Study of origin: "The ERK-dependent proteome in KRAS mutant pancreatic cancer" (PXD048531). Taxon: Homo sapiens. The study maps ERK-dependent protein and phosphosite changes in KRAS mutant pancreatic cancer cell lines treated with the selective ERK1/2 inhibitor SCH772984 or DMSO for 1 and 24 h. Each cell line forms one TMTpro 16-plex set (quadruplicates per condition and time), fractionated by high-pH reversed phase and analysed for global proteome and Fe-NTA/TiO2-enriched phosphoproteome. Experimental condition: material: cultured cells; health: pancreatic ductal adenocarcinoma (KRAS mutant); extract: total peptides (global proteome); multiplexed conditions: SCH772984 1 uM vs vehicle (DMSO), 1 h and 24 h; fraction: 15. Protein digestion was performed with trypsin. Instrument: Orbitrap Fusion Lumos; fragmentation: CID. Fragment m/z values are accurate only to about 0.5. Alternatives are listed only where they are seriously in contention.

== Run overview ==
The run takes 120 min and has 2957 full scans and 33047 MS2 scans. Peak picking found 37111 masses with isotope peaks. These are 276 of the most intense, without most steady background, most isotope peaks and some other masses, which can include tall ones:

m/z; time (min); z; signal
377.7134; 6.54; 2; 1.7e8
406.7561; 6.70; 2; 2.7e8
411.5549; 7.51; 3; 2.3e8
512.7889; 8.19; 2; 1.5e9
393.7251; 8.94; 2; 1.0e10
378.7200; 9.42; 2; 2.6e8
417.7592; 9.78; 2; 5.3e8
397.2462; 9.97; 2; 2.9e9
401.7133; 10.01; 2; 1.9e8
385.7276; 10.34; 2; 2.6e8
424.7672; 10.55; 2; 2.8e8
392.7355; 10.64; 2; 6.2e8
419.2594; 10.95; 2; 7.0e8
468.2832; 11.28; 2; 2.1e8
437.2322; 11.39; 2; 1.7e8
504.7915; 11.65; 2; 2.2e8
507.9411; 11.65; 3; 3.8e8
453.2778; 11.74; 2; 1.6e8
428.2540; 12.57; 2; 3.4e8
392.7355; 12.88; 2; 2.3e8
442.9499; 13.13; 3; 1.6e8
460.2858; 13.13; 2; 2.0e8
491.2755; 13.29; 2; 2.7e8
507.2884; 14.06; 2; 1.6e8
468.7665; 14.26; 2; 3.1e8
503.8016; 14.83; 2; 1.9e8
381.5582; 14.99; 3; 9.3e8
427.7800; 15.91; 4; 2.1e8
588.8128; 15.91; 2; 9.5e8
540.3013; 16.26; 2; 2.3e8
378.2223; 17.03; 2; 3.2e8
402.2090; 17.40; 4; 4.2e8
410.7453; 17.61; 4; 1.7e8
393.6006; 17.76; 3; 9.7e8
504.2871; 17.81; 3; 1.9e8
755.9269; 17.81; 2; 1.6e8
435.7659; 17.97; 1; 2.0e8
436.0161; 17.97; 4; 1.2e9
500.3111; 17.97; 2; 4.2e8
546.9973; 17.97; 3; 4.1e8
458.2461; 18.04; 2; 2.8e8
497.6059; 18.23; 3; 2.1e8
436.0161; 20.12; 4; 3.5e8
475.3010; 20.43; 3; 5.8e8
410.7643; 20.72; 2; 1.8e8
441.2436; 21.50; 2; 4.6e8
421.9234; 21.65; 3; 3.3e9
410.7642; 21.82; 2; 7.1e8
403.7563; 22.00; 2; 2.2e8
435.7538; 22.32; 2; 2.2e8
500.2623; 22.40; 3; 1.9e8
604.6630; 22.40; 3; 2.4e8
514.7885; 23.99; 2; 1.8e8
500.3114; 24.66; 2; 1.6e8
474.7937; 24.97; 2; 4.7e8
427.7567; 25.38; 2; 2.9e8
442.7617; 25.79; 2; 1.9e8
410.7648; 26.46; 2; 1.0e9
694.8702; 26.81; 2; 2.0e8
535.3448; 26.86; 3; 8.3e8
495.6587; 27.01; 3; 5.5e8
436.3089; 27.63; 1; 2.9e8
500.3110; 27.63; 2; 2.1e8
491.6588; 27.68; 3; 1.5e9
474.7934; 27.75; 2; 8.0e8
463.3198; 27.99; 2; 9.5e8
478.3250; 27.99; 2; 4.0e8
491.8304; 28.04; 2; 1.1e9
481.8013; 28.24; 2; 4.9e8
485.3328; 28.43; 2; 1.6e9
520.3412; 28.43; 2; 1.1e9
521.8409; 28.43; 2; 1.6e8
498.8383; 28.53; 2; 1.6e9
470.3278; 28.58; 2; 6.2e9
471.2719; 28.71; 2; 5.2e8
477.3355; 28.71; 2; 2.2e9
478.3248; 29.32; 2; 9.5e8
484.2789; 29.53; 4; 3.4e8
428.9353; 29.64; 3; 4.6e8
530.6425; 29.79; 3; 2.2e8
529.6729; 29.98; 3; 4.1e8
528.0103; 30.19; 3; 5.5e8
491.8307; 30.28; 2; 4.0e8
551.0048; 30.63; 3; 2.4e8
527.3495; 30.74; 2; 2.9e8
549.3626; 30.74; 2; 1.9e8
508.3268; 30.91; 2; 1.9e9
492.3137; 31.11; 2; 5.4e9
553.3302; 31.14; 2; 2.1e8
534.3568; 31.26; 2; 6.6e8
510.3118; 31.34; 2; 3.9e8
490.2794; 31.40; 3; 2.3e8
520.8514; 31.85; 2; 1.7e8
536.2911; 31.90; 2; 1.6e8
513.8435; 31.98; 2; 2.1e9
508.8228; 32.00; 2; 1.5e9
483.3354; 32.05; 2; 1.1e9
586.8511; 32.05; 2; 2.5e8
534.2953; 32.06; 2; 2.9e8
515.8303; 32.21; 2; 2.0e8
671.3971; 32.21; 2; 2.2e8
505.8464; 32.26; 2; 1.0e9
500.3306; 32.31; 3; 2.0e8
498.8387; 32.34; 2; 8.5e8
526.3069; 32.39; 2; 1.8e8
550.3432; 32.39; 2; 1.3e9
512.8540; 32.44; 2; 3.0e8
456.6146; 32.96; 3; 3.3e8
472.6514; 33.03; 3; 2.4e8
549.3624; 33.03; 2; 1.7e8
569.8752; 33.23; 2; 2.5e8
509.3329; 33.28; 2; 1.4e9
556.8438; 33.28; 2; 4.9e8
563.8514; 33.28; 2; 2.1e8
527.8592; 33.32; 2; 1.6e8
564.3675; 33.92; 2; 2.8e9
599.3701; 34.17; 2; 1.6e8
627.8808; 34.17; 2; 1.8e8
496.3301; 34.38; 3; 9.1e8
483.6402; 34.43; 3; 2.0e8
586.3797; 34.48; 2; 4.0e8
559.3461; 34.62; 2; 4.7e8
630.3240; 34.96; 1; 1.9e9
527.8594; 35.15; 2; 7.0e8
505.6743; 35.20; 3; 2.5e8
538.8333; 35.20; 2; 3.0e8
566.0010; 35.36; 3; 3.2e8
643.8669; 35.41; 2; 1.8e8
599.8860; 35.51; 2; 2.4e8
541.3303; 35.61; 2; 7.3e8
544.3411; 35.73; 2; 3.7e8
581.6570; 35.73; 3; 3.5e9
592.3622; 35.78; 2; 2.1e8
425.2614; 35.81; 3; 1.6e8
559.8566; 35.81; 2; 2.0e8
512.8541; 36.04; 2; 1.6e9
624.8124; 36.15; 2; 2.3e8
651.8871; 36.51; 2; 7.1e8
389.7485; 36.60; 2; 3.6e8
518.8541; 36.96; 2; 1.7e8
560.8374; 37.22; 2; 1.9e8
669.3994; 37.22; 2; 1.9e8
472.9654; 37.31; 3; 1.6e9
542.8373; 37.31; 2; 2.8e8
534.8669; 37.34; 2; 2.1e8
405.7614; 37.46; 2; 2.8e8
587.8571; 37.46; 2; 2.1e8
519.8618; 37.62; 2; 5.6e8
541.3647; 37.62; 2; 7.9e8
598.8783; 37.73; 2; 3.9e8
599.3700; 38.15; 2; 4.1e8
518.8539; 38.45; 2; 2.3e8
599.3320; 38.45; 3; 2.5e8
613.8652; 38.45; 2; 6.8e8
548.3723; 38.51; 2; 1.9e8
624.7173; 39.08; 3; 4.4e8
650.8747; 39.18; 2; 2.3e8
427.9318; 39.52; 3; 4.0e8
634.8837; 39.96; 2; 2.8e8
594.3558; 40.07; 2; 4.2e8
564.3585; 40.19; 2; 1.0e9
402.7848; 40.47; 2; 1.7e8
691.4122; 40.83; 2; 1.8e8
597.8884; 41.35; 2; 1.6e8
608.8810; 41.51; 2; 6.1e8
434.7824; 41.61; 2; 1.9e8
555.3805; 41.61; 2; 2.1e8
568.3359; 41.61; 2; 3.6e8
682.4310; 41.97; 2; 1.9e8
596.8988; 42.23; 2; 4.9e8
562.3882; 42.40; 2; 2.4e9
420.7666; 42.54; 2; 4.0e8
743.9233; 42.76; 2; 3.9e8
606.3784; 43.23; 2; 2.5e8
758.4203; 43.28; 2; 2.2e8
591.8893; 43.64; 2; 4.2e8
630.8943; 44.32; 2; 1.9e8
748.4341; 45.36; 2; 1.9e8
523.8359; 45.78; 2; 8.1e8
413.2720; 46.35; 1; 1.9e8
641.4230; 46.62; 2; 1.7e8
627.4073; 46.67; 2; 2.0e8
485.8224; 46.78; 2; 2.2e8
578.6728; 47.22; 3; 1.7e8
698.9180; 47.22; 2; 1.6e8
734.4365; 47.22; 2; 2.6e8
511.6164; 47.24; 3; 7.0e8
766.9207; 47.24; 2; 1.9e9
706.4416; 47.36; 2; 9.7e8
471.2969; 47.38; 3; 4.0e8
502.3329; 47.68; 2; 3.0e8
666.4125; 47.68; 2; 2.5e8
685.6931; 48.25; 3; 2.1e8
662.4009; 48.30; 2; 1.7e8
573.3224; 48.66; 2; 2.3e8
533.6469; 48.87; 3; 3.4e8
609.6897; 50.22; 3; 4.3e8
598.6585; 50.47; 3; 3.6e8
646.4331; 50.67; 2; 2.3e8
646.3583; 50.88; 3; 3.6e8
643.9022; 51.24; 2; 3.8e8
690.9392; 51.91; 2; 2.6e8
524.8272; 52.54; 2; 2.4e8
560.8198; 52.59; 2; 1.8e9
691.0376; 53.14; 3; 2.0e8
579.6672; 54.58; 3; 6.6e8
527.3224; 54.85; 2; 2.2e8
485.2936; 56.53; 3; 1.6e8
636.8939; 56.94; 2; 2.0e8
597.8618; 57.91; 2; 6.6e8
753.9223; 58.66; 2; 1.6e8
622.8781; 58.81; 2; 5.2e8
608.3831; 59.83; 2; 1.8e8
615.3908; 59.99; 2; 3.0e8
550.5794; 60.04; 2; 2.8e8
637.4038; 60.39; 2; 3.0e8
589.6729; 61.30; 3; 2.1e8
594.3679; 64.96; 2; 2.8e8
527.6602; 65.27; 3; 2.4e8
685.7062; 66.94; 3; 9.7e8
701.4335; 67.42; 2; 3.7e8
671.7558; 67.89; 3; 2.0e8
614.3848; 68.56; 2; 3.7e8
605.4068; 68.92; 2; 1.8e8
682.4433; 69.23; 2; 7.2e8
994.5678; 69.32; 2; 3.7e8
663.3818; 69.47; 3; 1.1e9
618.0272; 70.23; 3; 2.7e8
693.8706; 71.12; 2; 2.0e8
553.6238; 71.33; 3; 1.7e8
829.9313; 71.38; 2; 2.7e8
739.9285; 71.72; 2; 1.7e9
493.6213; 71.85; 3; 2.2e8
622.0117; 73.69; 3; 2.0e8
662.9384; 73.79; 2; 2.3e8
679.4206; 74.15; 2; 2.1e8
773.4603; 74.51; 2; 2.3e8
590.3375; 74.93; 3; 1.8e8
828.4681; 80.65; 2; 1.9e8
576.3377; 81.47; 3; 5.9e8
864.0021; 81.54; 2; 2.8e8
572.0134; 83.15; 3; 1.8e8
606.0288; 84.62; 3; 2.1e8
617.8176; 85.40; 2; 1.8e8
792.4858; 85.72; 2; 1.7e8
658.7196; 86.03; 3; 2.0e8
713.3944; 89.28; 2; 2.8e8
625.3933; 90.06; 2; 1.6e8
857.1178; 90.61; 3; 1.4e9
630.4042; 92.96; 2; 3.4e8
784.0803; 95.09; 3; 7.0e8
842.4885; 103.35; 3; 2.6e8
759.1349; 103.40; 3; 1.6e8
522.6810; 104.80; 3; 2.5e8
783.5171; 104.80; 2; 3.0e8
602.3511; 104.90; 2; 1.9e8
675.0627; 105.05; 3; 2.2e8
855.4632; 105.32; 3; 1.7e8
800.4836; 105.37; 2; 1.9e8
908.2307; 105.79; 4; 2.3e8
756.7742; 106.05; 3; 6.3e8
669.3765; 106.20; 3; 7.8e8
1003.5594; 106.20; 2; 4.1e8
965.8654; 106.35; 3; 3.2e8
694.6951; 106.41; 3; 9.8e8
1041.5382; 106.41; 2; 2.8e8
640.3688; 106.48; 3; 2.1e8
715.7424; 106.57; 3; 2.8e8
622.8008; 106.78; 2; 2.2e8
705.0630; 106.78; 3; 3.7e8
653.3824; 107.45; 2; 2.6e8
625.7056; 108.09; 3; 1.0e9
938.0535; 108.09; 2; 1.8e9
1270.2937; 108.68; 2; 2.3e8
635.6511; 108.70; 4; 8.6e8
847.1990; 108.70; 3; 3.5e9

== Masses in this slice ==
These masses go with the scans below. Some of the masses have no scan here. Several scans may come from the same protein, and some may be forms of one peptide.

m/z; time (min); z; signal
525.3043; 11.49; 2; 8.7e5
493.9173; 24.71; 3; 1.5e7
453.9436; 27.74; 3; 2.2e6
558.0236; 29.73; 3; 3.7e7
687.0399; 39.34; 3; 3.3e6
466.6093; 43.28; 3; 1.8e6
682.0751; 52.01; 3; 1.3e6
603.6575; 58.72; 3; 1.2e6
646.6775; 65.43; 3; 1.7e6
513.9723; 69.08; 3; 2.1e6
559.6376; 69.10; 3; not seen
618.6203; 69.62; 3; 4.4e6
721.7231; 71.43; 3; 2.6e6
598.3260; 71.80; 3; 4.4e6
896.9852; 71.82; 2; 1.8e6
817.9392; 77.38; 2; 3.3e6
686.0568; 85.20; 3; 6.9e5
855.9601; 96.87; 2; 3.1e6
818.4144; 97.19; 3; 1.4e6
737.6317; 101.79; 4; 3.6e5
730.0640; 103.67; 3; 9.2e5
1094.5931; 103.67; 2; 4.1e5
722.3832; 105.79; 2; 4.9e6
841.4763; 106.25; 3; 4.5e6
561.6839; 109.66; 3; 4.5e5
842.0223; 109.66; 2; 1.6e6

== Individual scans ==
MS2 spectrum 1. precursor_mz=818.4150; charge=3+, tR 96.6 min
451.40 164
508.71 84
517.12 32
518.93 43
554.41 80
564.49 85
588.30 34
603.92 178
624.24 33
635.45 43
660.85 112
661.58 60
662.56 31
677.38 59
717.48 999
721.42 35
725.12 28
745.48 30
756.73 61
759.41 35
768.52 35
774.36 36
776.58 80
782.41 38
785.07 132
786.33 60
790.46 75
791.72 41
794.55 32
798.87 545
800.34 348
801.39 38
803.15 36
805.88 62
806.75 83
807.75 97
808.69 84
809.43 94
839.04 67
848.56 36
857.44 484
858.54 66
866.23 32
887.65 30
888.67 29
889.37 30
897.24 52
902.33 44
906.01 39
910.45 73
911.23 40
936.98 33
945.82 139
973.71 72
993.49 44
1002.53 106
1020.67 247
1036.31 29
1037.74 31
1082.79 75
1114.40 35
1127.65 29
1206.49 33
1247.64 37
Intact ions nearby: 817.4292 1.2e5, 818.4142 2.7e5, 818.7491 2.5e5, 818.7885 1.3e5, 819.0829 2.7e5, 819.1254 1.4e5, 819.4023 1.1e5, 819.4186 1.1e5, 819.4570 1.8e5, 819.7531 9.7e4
Marked peaks:
554.41,b7(2+)
588.30,y5
603.92,b8(2+)
660.85,b9(2+)
717.48,b10(2+)
745.48,b4-H2O
782.41,y7-H2O
798.87,b11(2+)
800.34,y7
801.39,y7+i
857.44,y8
910.45,y16(2+)
1002.53,y9-H2O
1020.67,y9
1247.64,y11
Likeliest peptide: (+304.21)-SIEELC(+57.02)AVNLYGPDAQVDR, 90%
Source protein: DNA-dependent protein kinase catalytic subunit (PRKDC, P78527)

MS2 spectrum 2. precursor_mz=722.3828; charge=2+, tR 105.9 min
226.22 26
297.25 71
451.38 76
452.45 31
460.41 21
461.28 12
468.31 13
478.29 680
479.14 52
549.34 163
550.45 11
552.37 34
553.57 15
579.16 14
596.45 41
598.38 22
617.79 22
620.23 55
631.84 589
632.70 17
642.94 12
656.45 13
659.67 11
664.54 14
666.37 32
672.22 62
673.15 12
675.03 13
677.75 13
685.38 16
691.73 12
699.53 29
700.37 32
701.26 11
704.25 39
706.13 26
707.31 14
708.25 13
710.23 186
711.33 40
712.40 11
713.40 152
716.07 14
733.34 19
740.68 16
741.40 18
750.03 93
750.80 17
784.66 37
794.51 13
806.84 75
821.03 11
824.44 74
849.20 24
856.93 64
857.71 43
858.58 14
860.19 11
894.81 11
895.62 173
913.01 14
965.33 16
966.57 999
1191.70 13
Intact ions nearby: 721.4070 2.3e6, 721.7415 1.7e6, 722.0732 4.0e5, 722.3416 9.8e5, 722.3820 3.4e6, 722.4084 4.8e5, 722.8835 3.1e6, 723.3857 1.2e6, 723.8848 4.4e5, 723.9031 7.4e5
Marked peaks:
478.29,y4
479.14,y4+i
549.34,y5
550.45,y5+i
620.23,y6
713.40,prec-H2O(2+)
824.44,b4
895.62,b5
966.57,b6
Likeliest peptide: (+304.21)-YGWLAAPQAY, 99%
Source protein: 1,4-alpha-glucan-branching enzyme (GBE1, Q04446)

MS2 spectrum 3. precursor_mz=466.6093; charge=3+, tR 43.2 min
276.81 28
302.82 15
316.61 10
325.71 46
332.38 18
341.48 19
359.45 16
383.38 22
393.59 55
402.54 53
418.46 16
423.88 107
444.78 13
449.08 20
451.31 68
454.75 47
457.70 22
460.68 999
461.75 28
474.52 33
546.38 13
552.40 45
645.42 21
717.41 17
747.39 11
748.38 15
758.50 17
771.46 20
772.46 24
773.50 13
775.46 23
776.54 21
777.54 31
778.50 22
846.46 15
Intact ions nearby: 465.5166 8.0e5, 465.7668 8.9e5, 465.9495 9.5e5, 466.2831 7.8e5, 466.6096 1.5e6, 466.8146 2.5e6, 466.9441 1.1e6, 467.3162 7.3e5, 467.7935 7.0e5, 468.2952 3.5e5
Marked peaks:
276.81,y2(2+)
423.88,b5(2+)
451.31,y1
460.68,prec-H2O(3+)
474.52,b6(2+)
552.40,y2
846.46,b5
Likeliest peptide: (+304.21)-DSPLETK(+304.21), 60% or (+304.21)-PIDSETK(+304.21), 20%
More than one peptide fits the precursor and some of the fragments.
Source protein: DNA-dependent protein kinase catalytic subunit (PRKDC, P78527), if the peptide is right

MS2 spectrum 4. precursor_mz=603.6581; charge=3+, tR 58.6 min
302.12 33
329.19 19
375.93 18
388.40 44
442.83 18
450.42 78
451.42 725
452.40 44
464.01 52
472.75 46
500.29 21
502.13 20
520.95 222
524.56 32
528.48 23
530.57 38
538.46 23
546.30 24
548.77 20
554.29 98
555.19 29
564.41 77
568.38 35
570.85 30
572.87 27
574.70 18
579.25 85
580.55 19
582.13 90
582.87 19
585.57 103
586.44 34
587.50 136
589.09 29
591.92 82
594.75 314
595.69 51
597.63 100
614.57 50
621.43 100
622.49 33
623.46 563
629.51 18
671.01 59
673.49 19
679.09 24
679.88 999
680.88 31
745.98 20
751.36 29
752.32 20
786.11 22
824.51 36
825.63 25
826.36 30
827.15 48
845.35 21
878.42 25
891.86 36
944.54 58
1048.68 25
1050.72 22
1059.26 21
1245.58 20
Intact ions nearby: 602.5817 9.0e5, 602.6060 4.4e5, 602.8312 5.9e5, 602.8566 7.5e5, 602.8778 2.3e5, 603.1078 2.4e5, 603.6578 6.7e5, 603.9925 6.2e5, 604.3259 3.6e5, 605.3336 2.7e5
Marked peaks:
451.42,y1
472.75,b5(2+)
564.41,y2
587.50,a2
594.75,b7(2+)
621.43,y3
622.49,y3+i
623.46,b8(2+)
845.35,b4
944.54,b5
1048.68,y7-NH3
1245.58,b8
Likeliest peptide: (+304.21)-M(+15.99)YETVDEGLK(+304.21), 99%
Source protein: Protein O-glucosyltransferase 3 (POGLUT3, Q7Z4H8)

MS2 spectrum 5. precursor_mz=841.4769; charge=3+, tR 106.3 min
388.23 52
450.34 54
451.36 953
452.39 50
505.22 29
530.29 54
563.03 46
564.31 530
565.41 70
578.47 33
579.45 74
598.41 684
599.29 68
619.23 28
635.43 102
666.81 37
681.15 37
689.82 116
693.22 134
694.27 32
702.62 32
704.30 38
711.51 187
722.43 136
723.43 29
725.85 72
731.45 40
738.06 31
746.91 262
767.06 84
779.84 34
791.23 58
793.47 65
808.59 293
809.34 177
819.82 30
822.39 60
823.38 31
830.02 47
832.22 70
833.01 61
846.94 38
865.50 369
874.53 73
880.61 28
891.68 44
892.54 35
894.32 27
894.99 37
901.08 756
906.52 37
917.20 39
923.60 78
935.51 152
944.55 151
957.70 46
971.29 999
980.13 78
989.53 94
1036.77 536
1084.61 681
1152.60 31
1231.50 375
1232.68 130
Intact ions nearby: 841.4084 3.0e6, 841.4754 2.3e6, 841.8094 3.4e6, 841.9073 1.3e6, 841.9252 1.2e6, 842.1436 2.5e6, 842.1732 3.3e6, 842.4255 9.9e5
Marked peaks:
451.36,y1
452.39,y1+i
564.31,y2
565.41,y2+i
635.43,y3
722.43,y4
723.43,y4+i
793.47,y5
865.50,b13(2+)
901.08,b14(2+)
906.52,y6
935.51,b15-H2O(2+)
944.55,b15(2+)
971.29,b16-H2O(2+)
980.13,b16(2+)
1036.77,b17(2+)
Likeliest peptide: (+304.21)-IMETDPLQQGQALASALK(+304.21), 99%
Source protein: Guanine nucleotide-binding protein-like 3-like protein (GNL3L, Q9NVN8)

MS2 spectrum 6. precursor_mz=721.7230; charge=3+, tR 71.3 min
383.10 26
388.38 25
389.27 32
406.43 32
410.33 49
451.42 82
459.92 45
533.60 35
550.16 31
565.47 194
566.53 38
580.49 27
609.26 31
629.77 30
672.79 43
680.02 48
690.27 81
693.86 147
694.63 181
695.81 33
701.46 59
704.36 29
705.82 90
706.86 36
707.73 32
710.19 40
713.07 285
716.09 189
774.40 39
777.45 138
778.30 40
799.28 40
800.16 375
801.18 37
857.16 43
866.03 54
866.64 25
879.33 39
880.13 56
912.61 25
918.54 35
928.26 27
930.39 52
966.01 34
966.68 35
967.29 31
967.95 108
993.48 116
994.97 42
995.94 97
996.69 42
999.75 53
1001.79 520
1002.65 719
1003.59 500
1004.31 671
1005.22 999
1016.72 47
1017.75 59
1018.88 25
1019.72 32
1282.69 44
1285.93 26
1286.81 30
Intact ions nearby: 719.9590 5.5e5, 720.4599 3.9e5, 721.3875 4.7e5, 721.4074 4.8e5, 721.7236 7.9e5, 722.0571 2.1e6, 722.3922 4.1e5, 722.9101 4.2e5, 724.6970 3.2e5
Marked peaks:
406.43,b1
451.42,y1
565.47,y2
566.53,y2+i
693.86,b10(2+)
716.09,prec-H2O(3+)
777.45,y4
778.30,y4+i
800.16,b12(2+)
857.16,b13(2+)
918.54,b6
999.75,y6
Likeliest peptide: (+304.21)-TGQEVVFVAEPDNK(+304.21) and a sodium ion in place of a proton (+21.982 Da), position not fixed by the fragments, 40%
Source protein: Dolichyl-diphosphooligosaccharide--protein glycosyltransferase subunit 2 (RPN2, P04844), if the peptide is right

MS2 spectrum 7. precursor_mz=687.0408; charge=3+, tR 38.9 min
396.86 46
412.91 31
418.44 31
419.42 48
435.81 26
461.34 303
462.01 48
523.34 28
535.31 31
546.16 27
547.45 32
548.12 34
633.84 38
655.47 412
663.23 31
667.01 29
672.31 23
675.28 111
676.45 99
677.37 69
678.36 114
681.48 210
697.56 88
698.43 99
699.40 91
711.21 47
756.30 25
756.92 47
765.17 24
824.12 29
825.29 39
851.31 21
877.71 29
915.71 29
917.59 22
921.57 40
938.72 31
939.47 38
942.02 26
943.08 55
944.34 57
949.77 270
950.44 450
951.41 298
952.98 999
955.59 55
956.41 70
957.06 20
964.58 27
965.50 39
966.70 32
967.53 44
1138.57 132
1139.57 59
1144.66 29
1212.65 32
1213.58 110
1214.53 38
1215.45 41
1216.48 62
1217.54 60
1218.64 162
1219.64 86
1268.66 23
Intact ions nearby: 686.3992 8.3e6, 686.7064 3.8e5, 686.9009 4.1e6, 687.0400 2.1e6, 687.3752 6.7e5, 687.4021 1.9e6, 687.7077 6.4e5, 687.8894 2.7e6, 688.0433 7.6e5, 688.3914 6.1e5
Marked peaks:
419.42,b1
461.34,y5(2+)
675.28,y9(2+)
681.48,prec-H2O(3+)
921.57,y5
943.08,b11(2+)
1138.57,b7
1139.57,b7+i
1218.64,y8-NH3
1219.64,y8-NH3+i
Likeliest peptide: (+304.21)-NEYLQADEANK(+304.21)R, 98%
Source protein: E3 ubiquitin-protein ligase RNF14 (RNF14, Q9UBS8)

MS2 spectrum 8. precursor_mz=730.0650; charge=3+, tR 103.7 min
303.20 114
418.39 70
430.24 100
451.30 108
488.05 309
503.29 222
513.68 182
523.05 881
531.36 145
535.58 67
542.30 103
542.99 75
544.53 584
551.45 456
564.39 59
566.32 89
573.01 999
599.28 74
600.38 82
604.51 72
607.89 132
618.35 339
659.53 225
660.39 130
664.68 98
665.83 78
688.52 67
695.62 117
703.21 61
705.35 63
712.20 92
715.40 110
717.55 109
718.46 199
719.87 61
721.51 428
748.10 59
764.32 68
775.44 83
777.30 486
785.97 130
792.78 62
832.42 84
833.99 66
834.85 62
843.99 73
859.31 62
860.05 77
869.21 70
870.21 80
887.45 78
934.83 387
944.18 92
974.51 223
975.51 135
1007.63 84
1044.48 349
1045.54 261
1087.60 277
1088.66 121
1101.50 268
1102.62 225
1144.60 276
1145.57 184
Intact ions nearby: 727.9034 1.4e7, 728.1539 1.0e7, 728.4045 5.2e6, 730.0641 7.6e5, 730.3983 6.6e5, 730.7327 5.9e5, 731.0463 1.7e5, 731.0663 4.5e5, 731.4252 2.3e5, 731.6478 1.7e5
Marked peaks:
303.20,y2
418.39,b1
503.29,y4
523.05,y9(2+)
531.36,b2
542.30,y10-H2O(2+)
544.53,b7(2+)
551.45,y10(2+)
573.01,b8(2+)
600.38,y5-H2O
607.89,y11(2+)
618.35,y5
659.53,b3
785.97,b12(2+)
832.42,y7
887.45,b14(2+)
934.83,b15-H2O(2+)
974.51,b6
975.51,b6+i
1007.63,b16(2+)
1044.48,y9
1045.54,y9+i
1087.60,b7
1088.66,b7+i
1101.50,y10
1102.62,y10+i
1144.60,b8
1145.57,b8+i
Likeliest peptide: (+304.21)-LLQAEDLGPDTLDSLQR, 99%
Source protein: AP-5 complex subunit zeta-1 (AP5Z1, O43299)

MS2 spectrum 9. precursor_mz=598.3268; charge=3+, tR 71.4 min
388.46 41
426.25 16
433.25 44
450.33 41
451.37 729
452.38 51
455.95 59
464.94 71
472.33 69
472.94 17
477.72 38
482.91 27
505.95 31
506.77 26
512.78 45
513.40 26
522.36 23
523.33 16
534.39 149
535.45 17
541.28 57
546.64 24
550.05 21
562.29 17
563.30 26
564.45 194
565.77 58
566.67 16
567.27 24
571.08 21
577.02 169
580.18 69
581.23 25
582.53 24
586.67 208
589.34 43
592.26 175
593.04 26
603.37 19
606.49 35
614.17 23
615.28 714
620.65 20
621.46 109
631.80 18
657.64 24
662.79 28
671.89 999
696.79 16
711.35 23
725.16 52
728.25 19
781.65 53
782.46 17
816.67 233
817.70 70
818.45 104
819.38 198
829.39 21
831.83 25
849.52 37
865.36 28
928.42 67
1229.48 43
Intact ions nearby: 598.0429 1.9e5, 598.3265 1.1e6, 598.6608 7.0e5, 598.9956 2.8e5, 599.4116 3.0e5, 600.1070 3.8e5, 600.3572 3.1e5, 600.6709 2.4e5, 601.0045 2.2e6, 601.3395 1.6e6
Relative to scan 4, this peptide measures about 15.99 Da lighter. The peaks in common include scan 4's y1, y2 and y3. Shifted by that mass, divided by the ion's charge: that scan's b4 to 829.39, b5 to 928.42, b5(2+) to 464.94, b7(2+) to 586.67, b8 to 1229.48.
Marked peaks:
451.37,y1
452.38,y1+i
464.94,b5(2+)
482.91,y6(2+)
522.36,b6(2+)
564.45,y2
586.67,b7(2+)
592.26,prec-H2O(3+)
615.28,b8(2+)
621.46,y3
671.89,b9(2+)
829.39,b4
928.42,b5
1229.48,b8
Likeliest peptide: (+304.21)-MYETVDEGLK(+304.21), 99%
Source protein: Protein O-glucosyltransferase 3 (POGLUT3, Q7Z4H8)

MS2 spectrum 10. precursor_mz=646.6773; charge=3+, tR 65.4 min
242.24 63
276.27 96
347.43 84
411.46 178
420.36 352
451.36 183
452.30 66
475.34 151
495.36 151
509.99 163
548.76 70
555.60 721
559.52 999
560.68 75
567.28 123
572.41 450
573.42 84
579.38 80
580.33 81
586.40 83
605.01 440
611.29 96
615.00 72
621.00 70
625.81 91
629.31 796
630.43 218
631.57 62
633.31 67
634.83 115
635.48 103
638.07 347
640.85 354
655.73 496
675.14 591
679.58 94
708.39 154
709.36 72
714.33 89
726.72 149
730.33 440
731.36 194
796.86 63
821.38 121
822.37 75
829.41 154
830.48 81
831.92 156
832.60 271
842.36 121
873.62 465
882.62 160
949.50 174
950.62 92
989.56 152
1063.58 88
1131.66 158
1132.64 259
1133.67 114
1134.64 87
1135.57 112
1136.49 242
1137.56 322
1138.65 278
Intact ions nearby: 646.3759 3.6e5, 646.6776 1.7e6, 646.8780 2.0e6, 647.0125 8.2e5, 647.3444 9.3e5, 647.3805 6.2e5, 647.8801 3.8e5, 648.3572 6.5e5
Marked peaks:
276.27,y2
475.34,y4
495.36,y9(2+)
555.60,b7(2+)
559.52,y10(2+)
572.41,y5
573.42,y5+i
580.33,b3
605.01,b8(2+)
611.29,y6-H2O
629.31,y6
630.43,y6+i
640.85,prec-H2O(3+)
655.73,b9(2+)
675.14,b10-H2O(2+)
708.39,b4
709.36,b4+i
730.33,y7
731.36,y7+i
796.86,b12(2+)
821.38,b5
822.37,b5+i
829.41,y8
830.48,y8+i
831.92,b13(2+)
873.62,b14-H2O(2+)
882.62,b14(2+)
949.50,b6
950.62,b6+i
989.56,y9
Likeliest peptide: (+304.21)-FGAQLQC(+57.02)VTGPQATR, 99%
Source protein: Plexin-B2 (PLXNB2, O15031)

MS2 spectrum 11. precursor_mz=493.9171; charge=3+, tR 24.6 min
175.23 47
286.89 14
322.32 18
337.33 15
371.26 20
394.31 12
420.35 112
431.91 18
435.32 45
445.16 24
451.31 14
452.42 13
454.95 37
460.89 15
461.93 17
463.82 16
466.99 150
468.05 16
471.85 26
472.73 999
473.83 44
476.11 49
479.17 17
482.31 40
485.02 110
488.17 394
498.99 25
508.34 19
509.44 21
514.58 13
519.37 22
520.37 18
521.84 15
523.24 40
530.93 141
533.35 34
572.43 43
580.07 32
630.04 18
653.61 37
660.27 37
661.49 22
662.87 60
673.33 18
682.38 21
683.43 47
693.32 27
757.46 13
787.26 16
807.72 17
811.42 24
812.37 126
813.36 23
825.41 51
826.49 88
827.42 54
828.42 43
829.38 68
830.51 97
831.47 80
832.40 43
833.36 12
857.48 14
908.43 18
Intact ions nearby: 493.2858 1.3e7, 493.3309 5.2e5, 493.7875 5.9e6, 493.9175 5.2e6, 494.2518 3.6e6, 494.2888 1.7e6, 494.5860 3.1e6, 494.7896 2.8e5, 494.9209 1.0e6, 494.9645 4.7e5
Marked peaks:
175.23,y1
420.35,b1
435.32,y3
454.95,b5(2+)
488.17,prec-H2O(3+)
530.93,y8(2+)
533.35,b2
572.43,y4
580.07,b7(2+)
653.61,b8(2+)
693.32,b3
Likeliest peptide: (+304.21)-DLC(+57.02)NTHLM(+15.99)R, 99%
Source protein: DNA-dependent protein kinase catalytic subunit (PRKDC, P78527)

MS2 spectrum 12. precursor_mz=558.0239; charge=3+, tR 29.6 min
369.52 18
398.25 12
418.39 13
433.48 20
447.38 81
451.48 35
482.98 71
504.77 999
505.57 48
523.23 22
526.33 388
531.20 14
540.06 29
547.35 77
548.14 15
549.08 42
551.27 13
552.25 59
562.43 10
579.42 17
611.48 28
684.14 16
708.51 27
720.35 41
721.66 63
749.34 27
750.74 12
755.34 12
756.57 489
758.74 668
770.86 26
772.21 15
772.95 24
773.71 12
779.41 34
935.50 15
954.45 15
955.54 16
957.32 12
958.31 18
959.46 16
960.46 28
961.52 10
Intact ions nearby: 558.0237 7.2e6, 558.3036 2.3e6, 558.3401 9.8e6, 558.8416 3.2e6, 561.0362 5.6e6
Marked peaks:
447.38,b3(2+)
451.48,y1
482.98,b4(2+)
547.35,b5(2+)
552.25,prec-H2O(3+)
611.48,b6(2+)
708.51,y3
779.41,y4
Likeliest peptide: (+304.21)-K(+304.21)GVAEQK(+304.21), 90%
Source protein: DNA-dependent protein kinase catalytic subunit (PRKDC, P78527)

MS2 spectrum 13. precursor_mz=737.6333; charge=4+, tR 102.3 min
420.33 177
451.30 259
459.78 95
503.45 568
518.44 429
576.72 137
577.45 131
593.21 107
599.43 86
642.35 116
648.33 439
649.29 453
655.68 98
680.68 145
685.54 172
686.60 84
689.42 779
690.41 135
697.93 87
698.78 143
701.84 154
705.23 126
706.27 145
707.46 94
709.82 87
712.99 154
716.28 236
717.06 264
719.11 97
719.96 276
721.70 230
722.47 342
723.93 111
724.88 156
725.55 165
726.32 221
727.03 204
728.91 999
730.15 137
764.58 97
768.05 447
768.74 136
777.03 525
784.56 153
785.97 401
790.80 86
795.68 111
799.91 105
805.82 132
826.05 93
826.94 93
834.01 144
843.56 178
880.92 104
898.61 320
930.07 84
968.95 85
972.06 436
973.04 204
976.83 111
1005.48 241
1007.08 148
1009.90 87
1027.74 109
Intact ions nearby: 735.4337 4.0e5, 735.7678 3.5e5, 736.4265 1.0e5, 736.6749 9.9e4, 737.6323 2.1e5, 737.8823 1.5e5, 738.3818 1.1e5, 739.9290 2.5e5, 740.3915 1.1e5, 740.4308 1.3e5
Marked peaks:
420.33,y4
503.45,y9(2+)
649.29,b9(2+)
689.42,y12(2+)
777.03,b12-H2O(2+)
785.97,b12(2+)
898.61,b14(2+)
972.06,b15(2+)
1005.48,y9
Likeliest peptide: (+304.21)-GHNGWVTQIATTPQFPDM(+15.99)ILSASR, 90%
Source protein: Small ribosomal subunit protein RACK1 (RACK1, P63244)

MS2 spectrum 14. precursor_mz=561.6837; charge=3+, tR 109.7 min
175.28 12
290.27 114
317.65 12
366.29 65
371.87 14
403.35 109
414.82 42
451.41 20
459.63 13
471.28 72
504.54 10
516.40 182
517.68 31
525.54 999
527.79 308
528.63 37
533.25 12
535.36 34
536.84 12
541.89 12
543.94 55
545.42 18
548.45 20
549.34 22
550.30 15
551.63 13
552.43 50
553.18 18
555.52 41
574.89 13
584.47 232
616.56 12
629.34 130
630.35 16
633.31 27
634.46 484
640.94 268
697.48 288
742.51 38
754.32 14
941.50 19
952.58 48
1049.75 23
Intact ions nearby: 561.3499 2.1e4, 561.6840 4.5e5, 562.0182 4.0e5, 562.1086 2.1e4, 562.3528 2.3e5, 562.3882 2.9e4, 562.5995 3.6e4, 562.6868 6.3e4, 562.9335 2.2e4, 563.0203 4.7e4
Marked peaks:
290.27,y2
366.29,b4(2+)
403.35,y3
414.82,b5(2+)
471.28,b6(2+)
516.40,y4
525.54,y9(2+)
527.79,b7(2+)
535.36,b2
584.47,b8(2+)
629.34,y5
630.35,y5+i
634.46,b3
640.94,b9(2+)
697.48,b10(2+)
742.51,y6
952.58,y8
1049.75,y9
Likeliest peptide: (+304.21)-TEVPPLLLILDR, 99%
Source protein: Vacuolar protein sorting-associated protein 45 (VPS45, Q9NRW7)

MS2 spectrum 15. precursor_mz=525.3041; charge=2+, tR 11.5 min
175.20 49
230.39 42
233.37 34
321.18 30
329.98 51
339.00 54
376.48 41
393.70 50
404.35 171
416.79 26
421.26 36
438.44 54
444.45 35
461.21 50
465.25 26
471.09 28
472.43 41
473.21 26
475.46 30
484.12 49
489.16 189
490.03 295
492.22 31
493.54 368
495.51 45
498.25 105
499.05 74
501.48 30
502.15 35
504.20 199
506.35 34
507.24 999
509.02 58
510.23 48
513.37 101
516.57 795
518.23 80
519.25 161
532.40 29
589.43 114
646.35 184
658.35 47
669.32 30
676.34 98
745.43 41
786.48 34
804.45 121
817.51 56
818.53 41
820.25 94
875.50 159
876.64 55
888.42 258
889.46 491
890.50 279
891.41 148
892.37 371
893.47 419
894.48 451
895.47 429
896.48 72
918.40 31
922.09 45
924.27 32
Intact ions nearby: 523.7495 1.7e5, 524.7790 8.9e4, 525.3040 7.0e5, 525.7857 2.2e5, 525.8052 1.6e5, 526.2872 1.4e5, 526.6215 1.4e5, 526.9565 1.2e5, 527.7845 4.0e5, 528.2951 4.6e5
Marked peaks:
175.20,y1
404.35,b1
461.21,y4
516.57,prec-H2O(2+)
518.23,b2
532.40,y5
589.43,b3
646.35,y6
658.35,b4-H2O
676.34,b4
786.48,b5-H2O
804.45,b5
875.50,b6
876.64,b6+i
Likeliest peptide: (+304.21)-VNASQAR, 99%
Source protein: F-box/LRR-repeat protein 4 (FBXL4, Q9UKA2)

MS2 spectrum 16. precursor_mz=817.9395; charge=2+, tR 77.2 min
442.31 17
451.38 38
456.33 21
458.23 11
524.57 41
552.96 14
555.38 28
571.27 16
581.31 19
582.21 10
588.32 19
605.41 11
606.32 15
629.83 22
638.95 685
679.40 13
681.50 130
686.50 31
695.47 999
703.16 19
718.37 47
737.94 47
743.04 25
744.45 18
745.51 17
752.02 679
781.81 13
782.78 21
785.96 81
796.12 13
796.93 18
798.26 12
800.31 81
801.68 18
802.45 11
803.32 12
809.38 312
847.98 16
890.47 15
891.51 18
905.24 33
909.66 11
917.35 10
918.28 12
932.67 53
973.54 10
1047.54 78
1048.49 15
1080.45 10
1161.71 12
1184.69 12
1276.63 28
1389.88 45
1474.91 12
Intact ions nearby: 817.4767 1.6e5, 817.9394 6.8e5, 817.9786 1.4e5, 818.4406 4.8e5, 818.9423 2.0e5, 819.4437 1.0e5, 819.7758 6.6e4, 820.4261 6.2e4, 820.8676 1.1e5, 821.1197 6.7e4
Marked peaks:
456.33,y4-H2O
555.38,b2
629.83,b9-H2O(2+)
638.95,b9(2+)
695.47,b10(2+)
718.37,b3
752.02,b11(2+)
932.67,b5
1047.54,b6
1048.49,b6+i
1276.63,b9
1389.88,b10
Likeliest peptide: (+304.21)-HLYTLDGGDIIN, 99%
Source protein: Small ribosomal subunit protein RACK1 (RACK1, P63244)

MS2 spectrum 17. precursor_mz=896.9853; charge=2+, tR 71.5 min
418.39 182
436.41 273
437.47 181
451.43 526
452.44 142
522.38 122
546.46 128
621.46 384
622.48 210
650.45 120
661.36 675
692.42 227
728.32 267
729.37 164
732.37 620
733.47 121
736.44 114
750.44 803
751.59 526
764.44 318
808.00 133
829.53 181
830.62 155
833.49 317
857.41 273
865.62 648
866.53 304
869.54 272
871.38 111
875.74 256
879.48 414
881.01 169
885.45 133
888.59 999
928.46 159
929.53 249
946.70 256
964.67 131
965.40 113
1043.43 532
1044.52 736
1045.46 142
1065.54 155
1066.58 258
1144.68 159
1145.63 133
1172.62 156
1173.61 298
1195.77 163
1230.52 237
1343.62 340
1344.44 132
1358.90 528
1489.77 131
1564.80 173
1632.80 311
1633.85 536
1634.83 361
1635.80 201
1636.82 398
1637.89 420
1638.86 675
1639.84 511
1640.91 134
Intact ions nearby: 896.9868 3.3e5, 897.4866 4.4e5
The same neutral mass as scan 9, in a different charge state and at about the same time. Recurring here: scan 9's b4, b5, y1 and y3.
Marked peaks:
436.41,b1
451.43,y1
452.44,y1+i
546.46,y2-H2O
621.46,y3
728.32,b3
729.37,b3+i
750.44,y4
829.53,b4
865.62,y5
866.53,y5+i
928.46,b5
964.67,y6
1043.43,b6
1065.54,y7
1172.62,b7
Likeliest peptide: (+304.21)-MYETVDEGLK(+304.21), 99%
Source protein: Protein O-glucosyltransferase 3 (POGLUT3, Q7Z4H8)

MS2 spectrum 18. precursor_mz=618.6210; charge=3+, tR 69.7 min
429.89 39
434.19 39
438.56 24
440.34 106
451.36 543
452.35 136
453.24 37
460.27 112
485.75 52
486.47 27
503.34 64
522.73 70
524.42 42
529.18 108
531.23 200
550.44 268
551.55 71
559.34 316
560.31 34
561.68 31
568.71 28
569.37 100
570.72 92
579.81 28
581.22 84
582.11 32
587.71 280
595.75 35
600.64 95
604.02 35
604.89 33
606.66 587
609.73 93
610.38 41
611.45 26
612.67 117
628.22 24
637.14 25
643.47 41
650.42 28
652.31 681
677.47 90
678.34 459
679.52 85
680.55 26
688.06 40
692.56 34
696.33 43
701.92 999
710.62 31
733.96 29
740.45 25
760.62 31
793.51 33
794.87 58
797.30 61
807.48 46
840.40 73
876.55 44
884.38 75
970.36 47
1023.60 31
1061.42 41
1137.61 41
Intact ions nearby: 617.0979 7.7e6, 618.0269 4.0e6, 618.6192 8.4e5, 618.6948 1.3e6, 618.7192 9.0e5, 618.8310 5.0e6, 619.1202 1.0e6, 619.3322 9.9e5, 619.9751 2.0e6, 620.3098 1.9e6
Marked peaks:
434.19,y3
524.42,y8(2+)
529.18,b6(2+)
570.72,b7-H2O(2+)
581.22,y4
582.11,y4+i
612.67,prec-H2O(3+)
678.34,y5-H2O
679.52,y5-H2O+i
696.33,y5
701.92,b9-H2O(2+)
797.30,y6
807.48,b4
884.38,y7
970.36,b5
Likeliest peptide: (+304.21)-NIDC(+57.02)YSTDFC(+57.02)VR, 99%
Source protein: Membrane-bound acylglycerophosphatidylinositol O-acyltransferase MBOAT7 (MBOAT7, Q96N66)

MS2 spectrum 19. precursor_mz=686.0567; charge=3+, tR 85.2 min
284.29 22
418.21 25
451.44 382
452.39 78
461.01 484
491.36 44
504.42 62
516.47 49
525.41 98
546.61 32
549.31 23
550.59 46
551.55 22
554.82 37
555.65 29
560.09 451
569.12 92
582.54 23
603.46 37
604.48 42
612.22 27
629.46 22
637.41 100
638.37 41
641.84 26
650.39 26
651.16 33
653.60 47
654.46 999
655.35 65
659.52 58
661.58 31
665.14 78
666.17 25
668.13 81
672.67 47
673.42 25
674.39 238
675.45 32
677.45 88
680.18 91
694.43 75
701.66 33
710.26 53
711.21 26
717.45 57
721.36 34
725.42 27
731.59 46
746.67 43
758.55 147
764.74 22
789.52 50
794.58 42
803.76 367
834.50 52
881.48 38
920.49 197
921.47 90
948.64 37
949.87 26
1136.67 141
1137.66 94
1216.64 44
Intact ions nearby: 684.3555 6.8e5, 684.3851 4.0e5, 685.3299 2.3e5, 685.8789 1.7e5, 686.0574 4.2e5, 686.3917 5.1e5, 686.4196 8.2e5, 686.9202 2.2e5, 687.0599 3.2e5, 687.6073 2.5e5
Marked peaks:
451.44,y1
452.39,y1+i
461.01,y5(2+)
504.42,y6(2+)
525.41,b7(2+)
554.82,y7(2+)
560.09,b8-H2O(2+)
569.12,b8(2+)
637.41,y2
638.37,y2+i
668.13,y9(2+)
677.45,y3-NH3
680.18,prec-H2O(3+)
694.43,y3
721.36,b4
803.76,b12(2+)
834.50,b5
920.49,y5
921.47,y5+i
948.64,b6
1136.67,b8
1137.66,b8+i
1216.64,b9-NH3
Likeliest peptide: (+304.21)-TTTLLNTSPEGWK(+304.21), 99%
Source protein: DNA-dependent protein kinase catalytic subunit (PRKDC, P78527)

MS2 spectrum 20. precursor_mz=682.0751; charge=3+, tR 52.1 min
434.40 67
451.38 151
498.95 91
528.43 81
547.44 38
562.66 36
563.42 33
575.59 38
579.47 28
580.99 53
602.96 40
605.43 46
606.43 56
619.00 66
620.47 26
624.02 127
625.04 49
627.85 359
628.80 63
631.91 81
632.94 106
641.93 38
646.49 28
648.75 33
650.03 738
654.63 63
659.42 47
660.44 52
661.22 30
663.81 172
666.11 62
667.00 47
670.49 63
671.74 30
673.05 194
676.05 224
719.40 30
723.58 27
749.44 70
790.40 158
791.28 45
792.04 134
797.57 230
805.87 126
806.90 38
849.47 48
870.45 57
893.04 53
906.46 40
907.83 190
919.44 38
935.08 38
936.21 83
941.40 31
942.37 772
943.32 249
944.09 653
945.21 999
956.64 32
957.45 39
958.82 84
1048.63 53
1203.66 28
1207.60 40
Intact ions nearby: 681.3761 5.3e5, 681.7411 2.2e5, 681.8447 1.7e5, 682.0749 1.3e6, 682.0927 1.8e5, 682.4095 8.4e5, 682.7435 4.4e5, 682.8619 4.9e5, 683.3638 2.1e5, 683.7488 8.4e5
Marked peaks:
451.38,y1
498.95,y3(2+)
547.44,b2
627.85,y5(2+)
749.44,y7(2+)
790.40,b4
791.28,b4+i
805.87,y8(2+)
919.44,b5
1048.63,b6
Likeliest peptide: (+304.21)-EIQDEELK(+304.21)K(+304.21), 99%
Source protein: AP-5 complex subunit zeta-1 (AP5Z1, O43299)

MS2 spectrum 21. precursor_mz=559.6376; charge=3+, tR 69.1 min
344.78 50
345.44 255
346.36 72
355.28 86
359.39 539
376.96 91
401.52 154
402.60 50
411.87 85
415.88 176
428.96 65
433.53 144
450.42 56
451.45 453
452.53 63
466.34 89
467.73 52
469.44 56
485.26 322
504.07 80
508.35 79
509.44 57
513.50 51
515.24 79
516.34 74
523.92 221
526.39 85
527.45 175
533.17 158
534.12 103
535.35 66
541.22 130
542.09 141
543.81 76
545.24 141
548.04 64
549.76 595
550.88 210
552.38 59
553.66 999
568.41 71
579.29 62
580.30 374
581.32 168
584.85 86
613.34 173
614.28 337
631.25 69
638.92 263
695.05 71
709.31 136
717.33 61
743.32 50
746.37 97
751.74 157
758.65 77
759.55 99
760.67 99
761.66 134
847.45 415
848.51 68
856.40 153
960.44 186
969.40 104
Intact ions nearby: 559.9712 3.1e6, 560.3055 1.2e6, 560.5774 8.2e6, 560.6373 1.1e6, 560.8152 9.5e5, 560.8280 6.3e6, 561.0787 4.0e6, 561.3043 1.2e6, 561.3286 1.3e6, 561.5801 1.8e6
Marked peaks:
359.39,b3(2+)
401.52,y3
402.60,y3+i
466.34,b5(2+)
523.92,b6(2+)
549.76,y9(2+)
552.38,a2
553.66,prec-H2O(3+)
580.30,b2
631.25,y5
638.92,b8(2+)
717.33,b3
746.37,y6
847.45,y7
848.51,y7+i
960.44,y8
Likeliest peptide: (+304.21)-QFHLTDDDLLR, 99%
Source protein: 1,4-alpha-glucan-branching enzyme (GBE1, Q04446)

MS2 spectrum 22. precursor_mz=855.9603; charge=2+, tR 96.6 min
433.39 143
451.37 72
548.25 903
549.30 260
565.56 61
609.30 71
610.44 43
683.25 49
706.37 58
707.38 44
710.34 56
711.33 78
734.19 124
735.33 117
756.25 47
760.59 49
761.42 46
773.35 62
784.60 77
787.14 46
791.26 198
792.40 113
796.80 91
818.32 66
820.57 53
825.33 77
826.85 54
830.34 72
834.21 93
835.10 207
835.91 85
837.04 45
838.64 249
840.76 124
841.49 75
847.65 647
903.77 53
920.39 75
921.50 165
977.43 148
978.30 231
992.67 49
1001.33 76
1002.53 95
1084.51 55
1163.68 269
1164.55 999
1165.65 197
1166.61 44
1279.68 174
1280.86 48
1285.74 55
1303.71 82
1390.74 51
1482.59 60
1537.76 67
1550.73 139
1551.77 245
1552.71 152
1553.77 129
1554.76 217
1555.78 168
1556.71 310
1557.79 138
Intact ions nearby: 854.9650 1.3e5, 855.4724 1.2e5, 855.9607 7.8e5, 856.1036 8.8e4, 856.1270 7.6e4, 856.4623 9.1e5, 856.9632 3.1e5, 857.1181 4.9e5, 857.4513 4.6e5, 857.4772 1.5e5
Marked peaks:
433.39,b1
548.25,b2
549.30,b2+i
609.30,y5
706.37,a3
710.34,y6
734.19,b3
773.35,b4-H2O
791.26,b4
792.40,b4+i
920.39,y8
977.43,y9
1001.33,b6
1084.51,b7-H2O
1163.68,y10
1285.74,b9-NH3
Likeliest peptide: (+304.21)-QDWGPITSISFR, 99%
Source protein: WD repeat-containing protein 36 (WDR36, Q8NI36)

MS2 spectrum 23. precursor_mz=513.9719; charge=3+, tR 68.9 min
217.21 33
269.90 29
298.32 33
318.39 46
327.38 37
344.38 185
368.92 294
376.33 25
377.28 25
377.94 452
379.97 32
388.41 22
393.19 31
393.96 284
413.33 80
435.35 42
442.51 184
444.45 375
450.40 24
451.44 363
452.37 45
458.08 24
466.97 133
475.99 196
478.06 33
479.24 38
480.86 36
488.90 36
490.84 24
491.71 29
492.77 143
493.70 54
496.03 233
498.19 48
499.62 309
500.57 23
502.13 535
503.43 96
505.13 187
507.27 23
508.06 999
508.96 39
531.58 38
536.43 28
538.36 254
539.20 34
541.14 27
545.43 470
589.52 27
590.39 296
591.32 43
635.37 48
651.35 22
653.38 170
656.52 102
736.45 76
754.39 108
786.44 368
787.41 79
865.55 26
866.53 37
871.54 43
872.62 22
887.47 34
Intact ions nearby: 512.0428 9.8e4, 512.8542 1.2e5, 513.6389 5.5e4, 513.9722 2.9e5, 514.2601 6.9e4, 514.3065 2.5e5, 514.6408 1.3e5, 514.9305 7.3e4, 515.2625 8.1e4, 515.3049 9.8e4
Marked peaks:
344.38,b3(2+)
368.92,y4-H2O(2+)
377.94,y4(2+)
393.96,b4(2+)
444.45,b5(2+)
451.44,y1
452.37,y1+i
466.97,y6-H2O(2+)
475.99,y6(2+)
492.77,b6-H2O(2+)
502.13,b6(2+)
508.06,prec-H2O(3+)
538.36,y2
539.20,y2+i
545.43,b7(2+)
590.39,b2
591.32,b2+i
635.37,y3-H2O
653.38,y3
736.45,y4-H2O
754.39,y4
786.44,b4
787.41,b4+i
887.47,b5
Likeliest peptide: (+304.21)-WVPVTDSK(+304.21), 99%
Source protein: B-cell CLL/lymphoma 7 protein family member B (BCL7B, Q9BQE9)

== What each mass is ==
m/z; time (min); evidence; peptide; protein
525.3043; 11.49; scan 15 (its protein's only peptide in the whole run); (+304.21)-VNASQAR; FBXL4 (rests on one peptide)
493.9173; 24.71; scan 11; (+304.21)-DLC(+57.02)NTHLM(+15.99)R; PRKDC
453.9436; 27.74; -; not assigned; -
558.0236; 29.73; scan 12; (+304.21)-K(+304.21)GVAEQK(+304.21); PRKDC
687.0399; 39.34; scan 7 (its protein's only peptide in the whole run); (+304.21)-NEYLQADEANK(+304.21)R; RNF14 (rests on one peptide)
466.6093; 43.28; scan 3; (+304.21)-DSPLETK(+304.21) (uncertain); PRKDC, if the peptide is right
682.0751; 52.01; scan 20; (+304.21)-EIQDEELK(+304.21)K(+304.21); AP5Z1
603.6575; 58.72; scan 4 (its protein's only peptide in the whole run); (+304.21)-M(+15.99)YETVDEGLK(+304.21); POGLUT3 (rests on one peptide)
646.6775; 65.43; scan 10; (+304.21)-FGAQLQC(+57.02)VTGPQATR; PLXNB2
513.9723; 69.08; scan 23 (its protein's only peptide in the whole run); (+304.21)-WVPVTDSK(+304.21); BCL7B (rests on one peptide)
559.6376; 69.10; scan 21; (+304.21)-QFHLTDDDLLR; GBE1
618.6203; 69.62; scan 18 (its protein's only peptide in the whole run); (+304.21)-NIDC(+57.02)YSTDFC(+57.02)VR; MBOAT7 (rests on one peptide)
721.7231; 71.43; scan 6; (+304.21)-TGQEVVFVAEPDNK(+304.21) plus a sodium ion in place of a proton (+21.982 Da), site not determined (only a guess); RPN2, if the peptide is right
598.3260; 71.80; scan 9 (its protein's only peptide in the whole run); (+304.21)-MYETVDEGLK(+304.21); POGLUT3 (rests on one peptide)
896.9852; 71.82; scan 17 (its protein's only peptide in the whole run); (+304.21)-MYETVDEGLK(+304.21); POGLUT3 (rests on one peptide)
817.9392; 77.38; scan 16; (+304.21)-HLYTLDGGDIIN; RACK1
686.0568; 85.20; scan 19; (+304.21)-TTTLLNTSPEGWK(+304.21); PRKDC
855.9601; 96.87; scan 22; (+304.21)-QDWGPITSISFR; WDR36
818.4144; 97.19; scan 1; (+304.21)-SIEELC(+57.02)AVNLYGPDAQVDR; PRKDC
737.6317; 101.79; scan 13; (+304.21)-GHNGWVTQIATTPQFPDM(+15.99)ILSASR; RACK1
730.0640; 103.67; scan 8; (+304.21)-LLQAEDLGPDTLDSLQR; AP5Z1
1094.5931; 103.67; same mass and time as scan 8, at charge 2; (+304.21)-LLQAEDLGPDTLDSLQR; AP5Z1
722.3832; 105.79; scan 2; (+304.21)-YGWLAAPQAY; GBE1
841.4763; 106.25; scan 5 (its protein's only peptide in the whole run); (+304.21)-IMETDPLQQGQALASALK(+304.21); GNL3L (rests on one peptide)
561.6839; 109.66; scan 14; (+304.21)-TEVPPLLLILDR; VPS45
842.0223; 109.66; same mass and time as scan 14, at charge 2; (+304.21)-TEVPPLLLILDR; VPS45

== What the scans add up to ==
- Scans 1, 11, 12 and 19: 4 peptides of DNA-dependent protein kinase catalytic subunit (PRKDC, P78527). These scans cover residues 1345-1357, 1362-1370, 1427-1445 and 2746-2752 of its 4128 residues. Scan 3 may belong here too.
- Scans 2 and 21: 2 peptides of 1,4-alpha-glucan-branching enzyme (GBE1, Q04446). These scans cover residues 566-576 and 594-603 of its 702 residues.
- Scans 8 and 20: 2 peptides of AP-5 complex subunit zeta-1 (AP5Z1, O43299). These scans cover residues 15-23 and 31-47 of its 807 residues.
- Scans 13 and 16: 2 peptides of Small ribosomal subunit protein RACK1 (RACK1, P63244). These scans cover residues 13-36 and 226-237 of its 317 residues.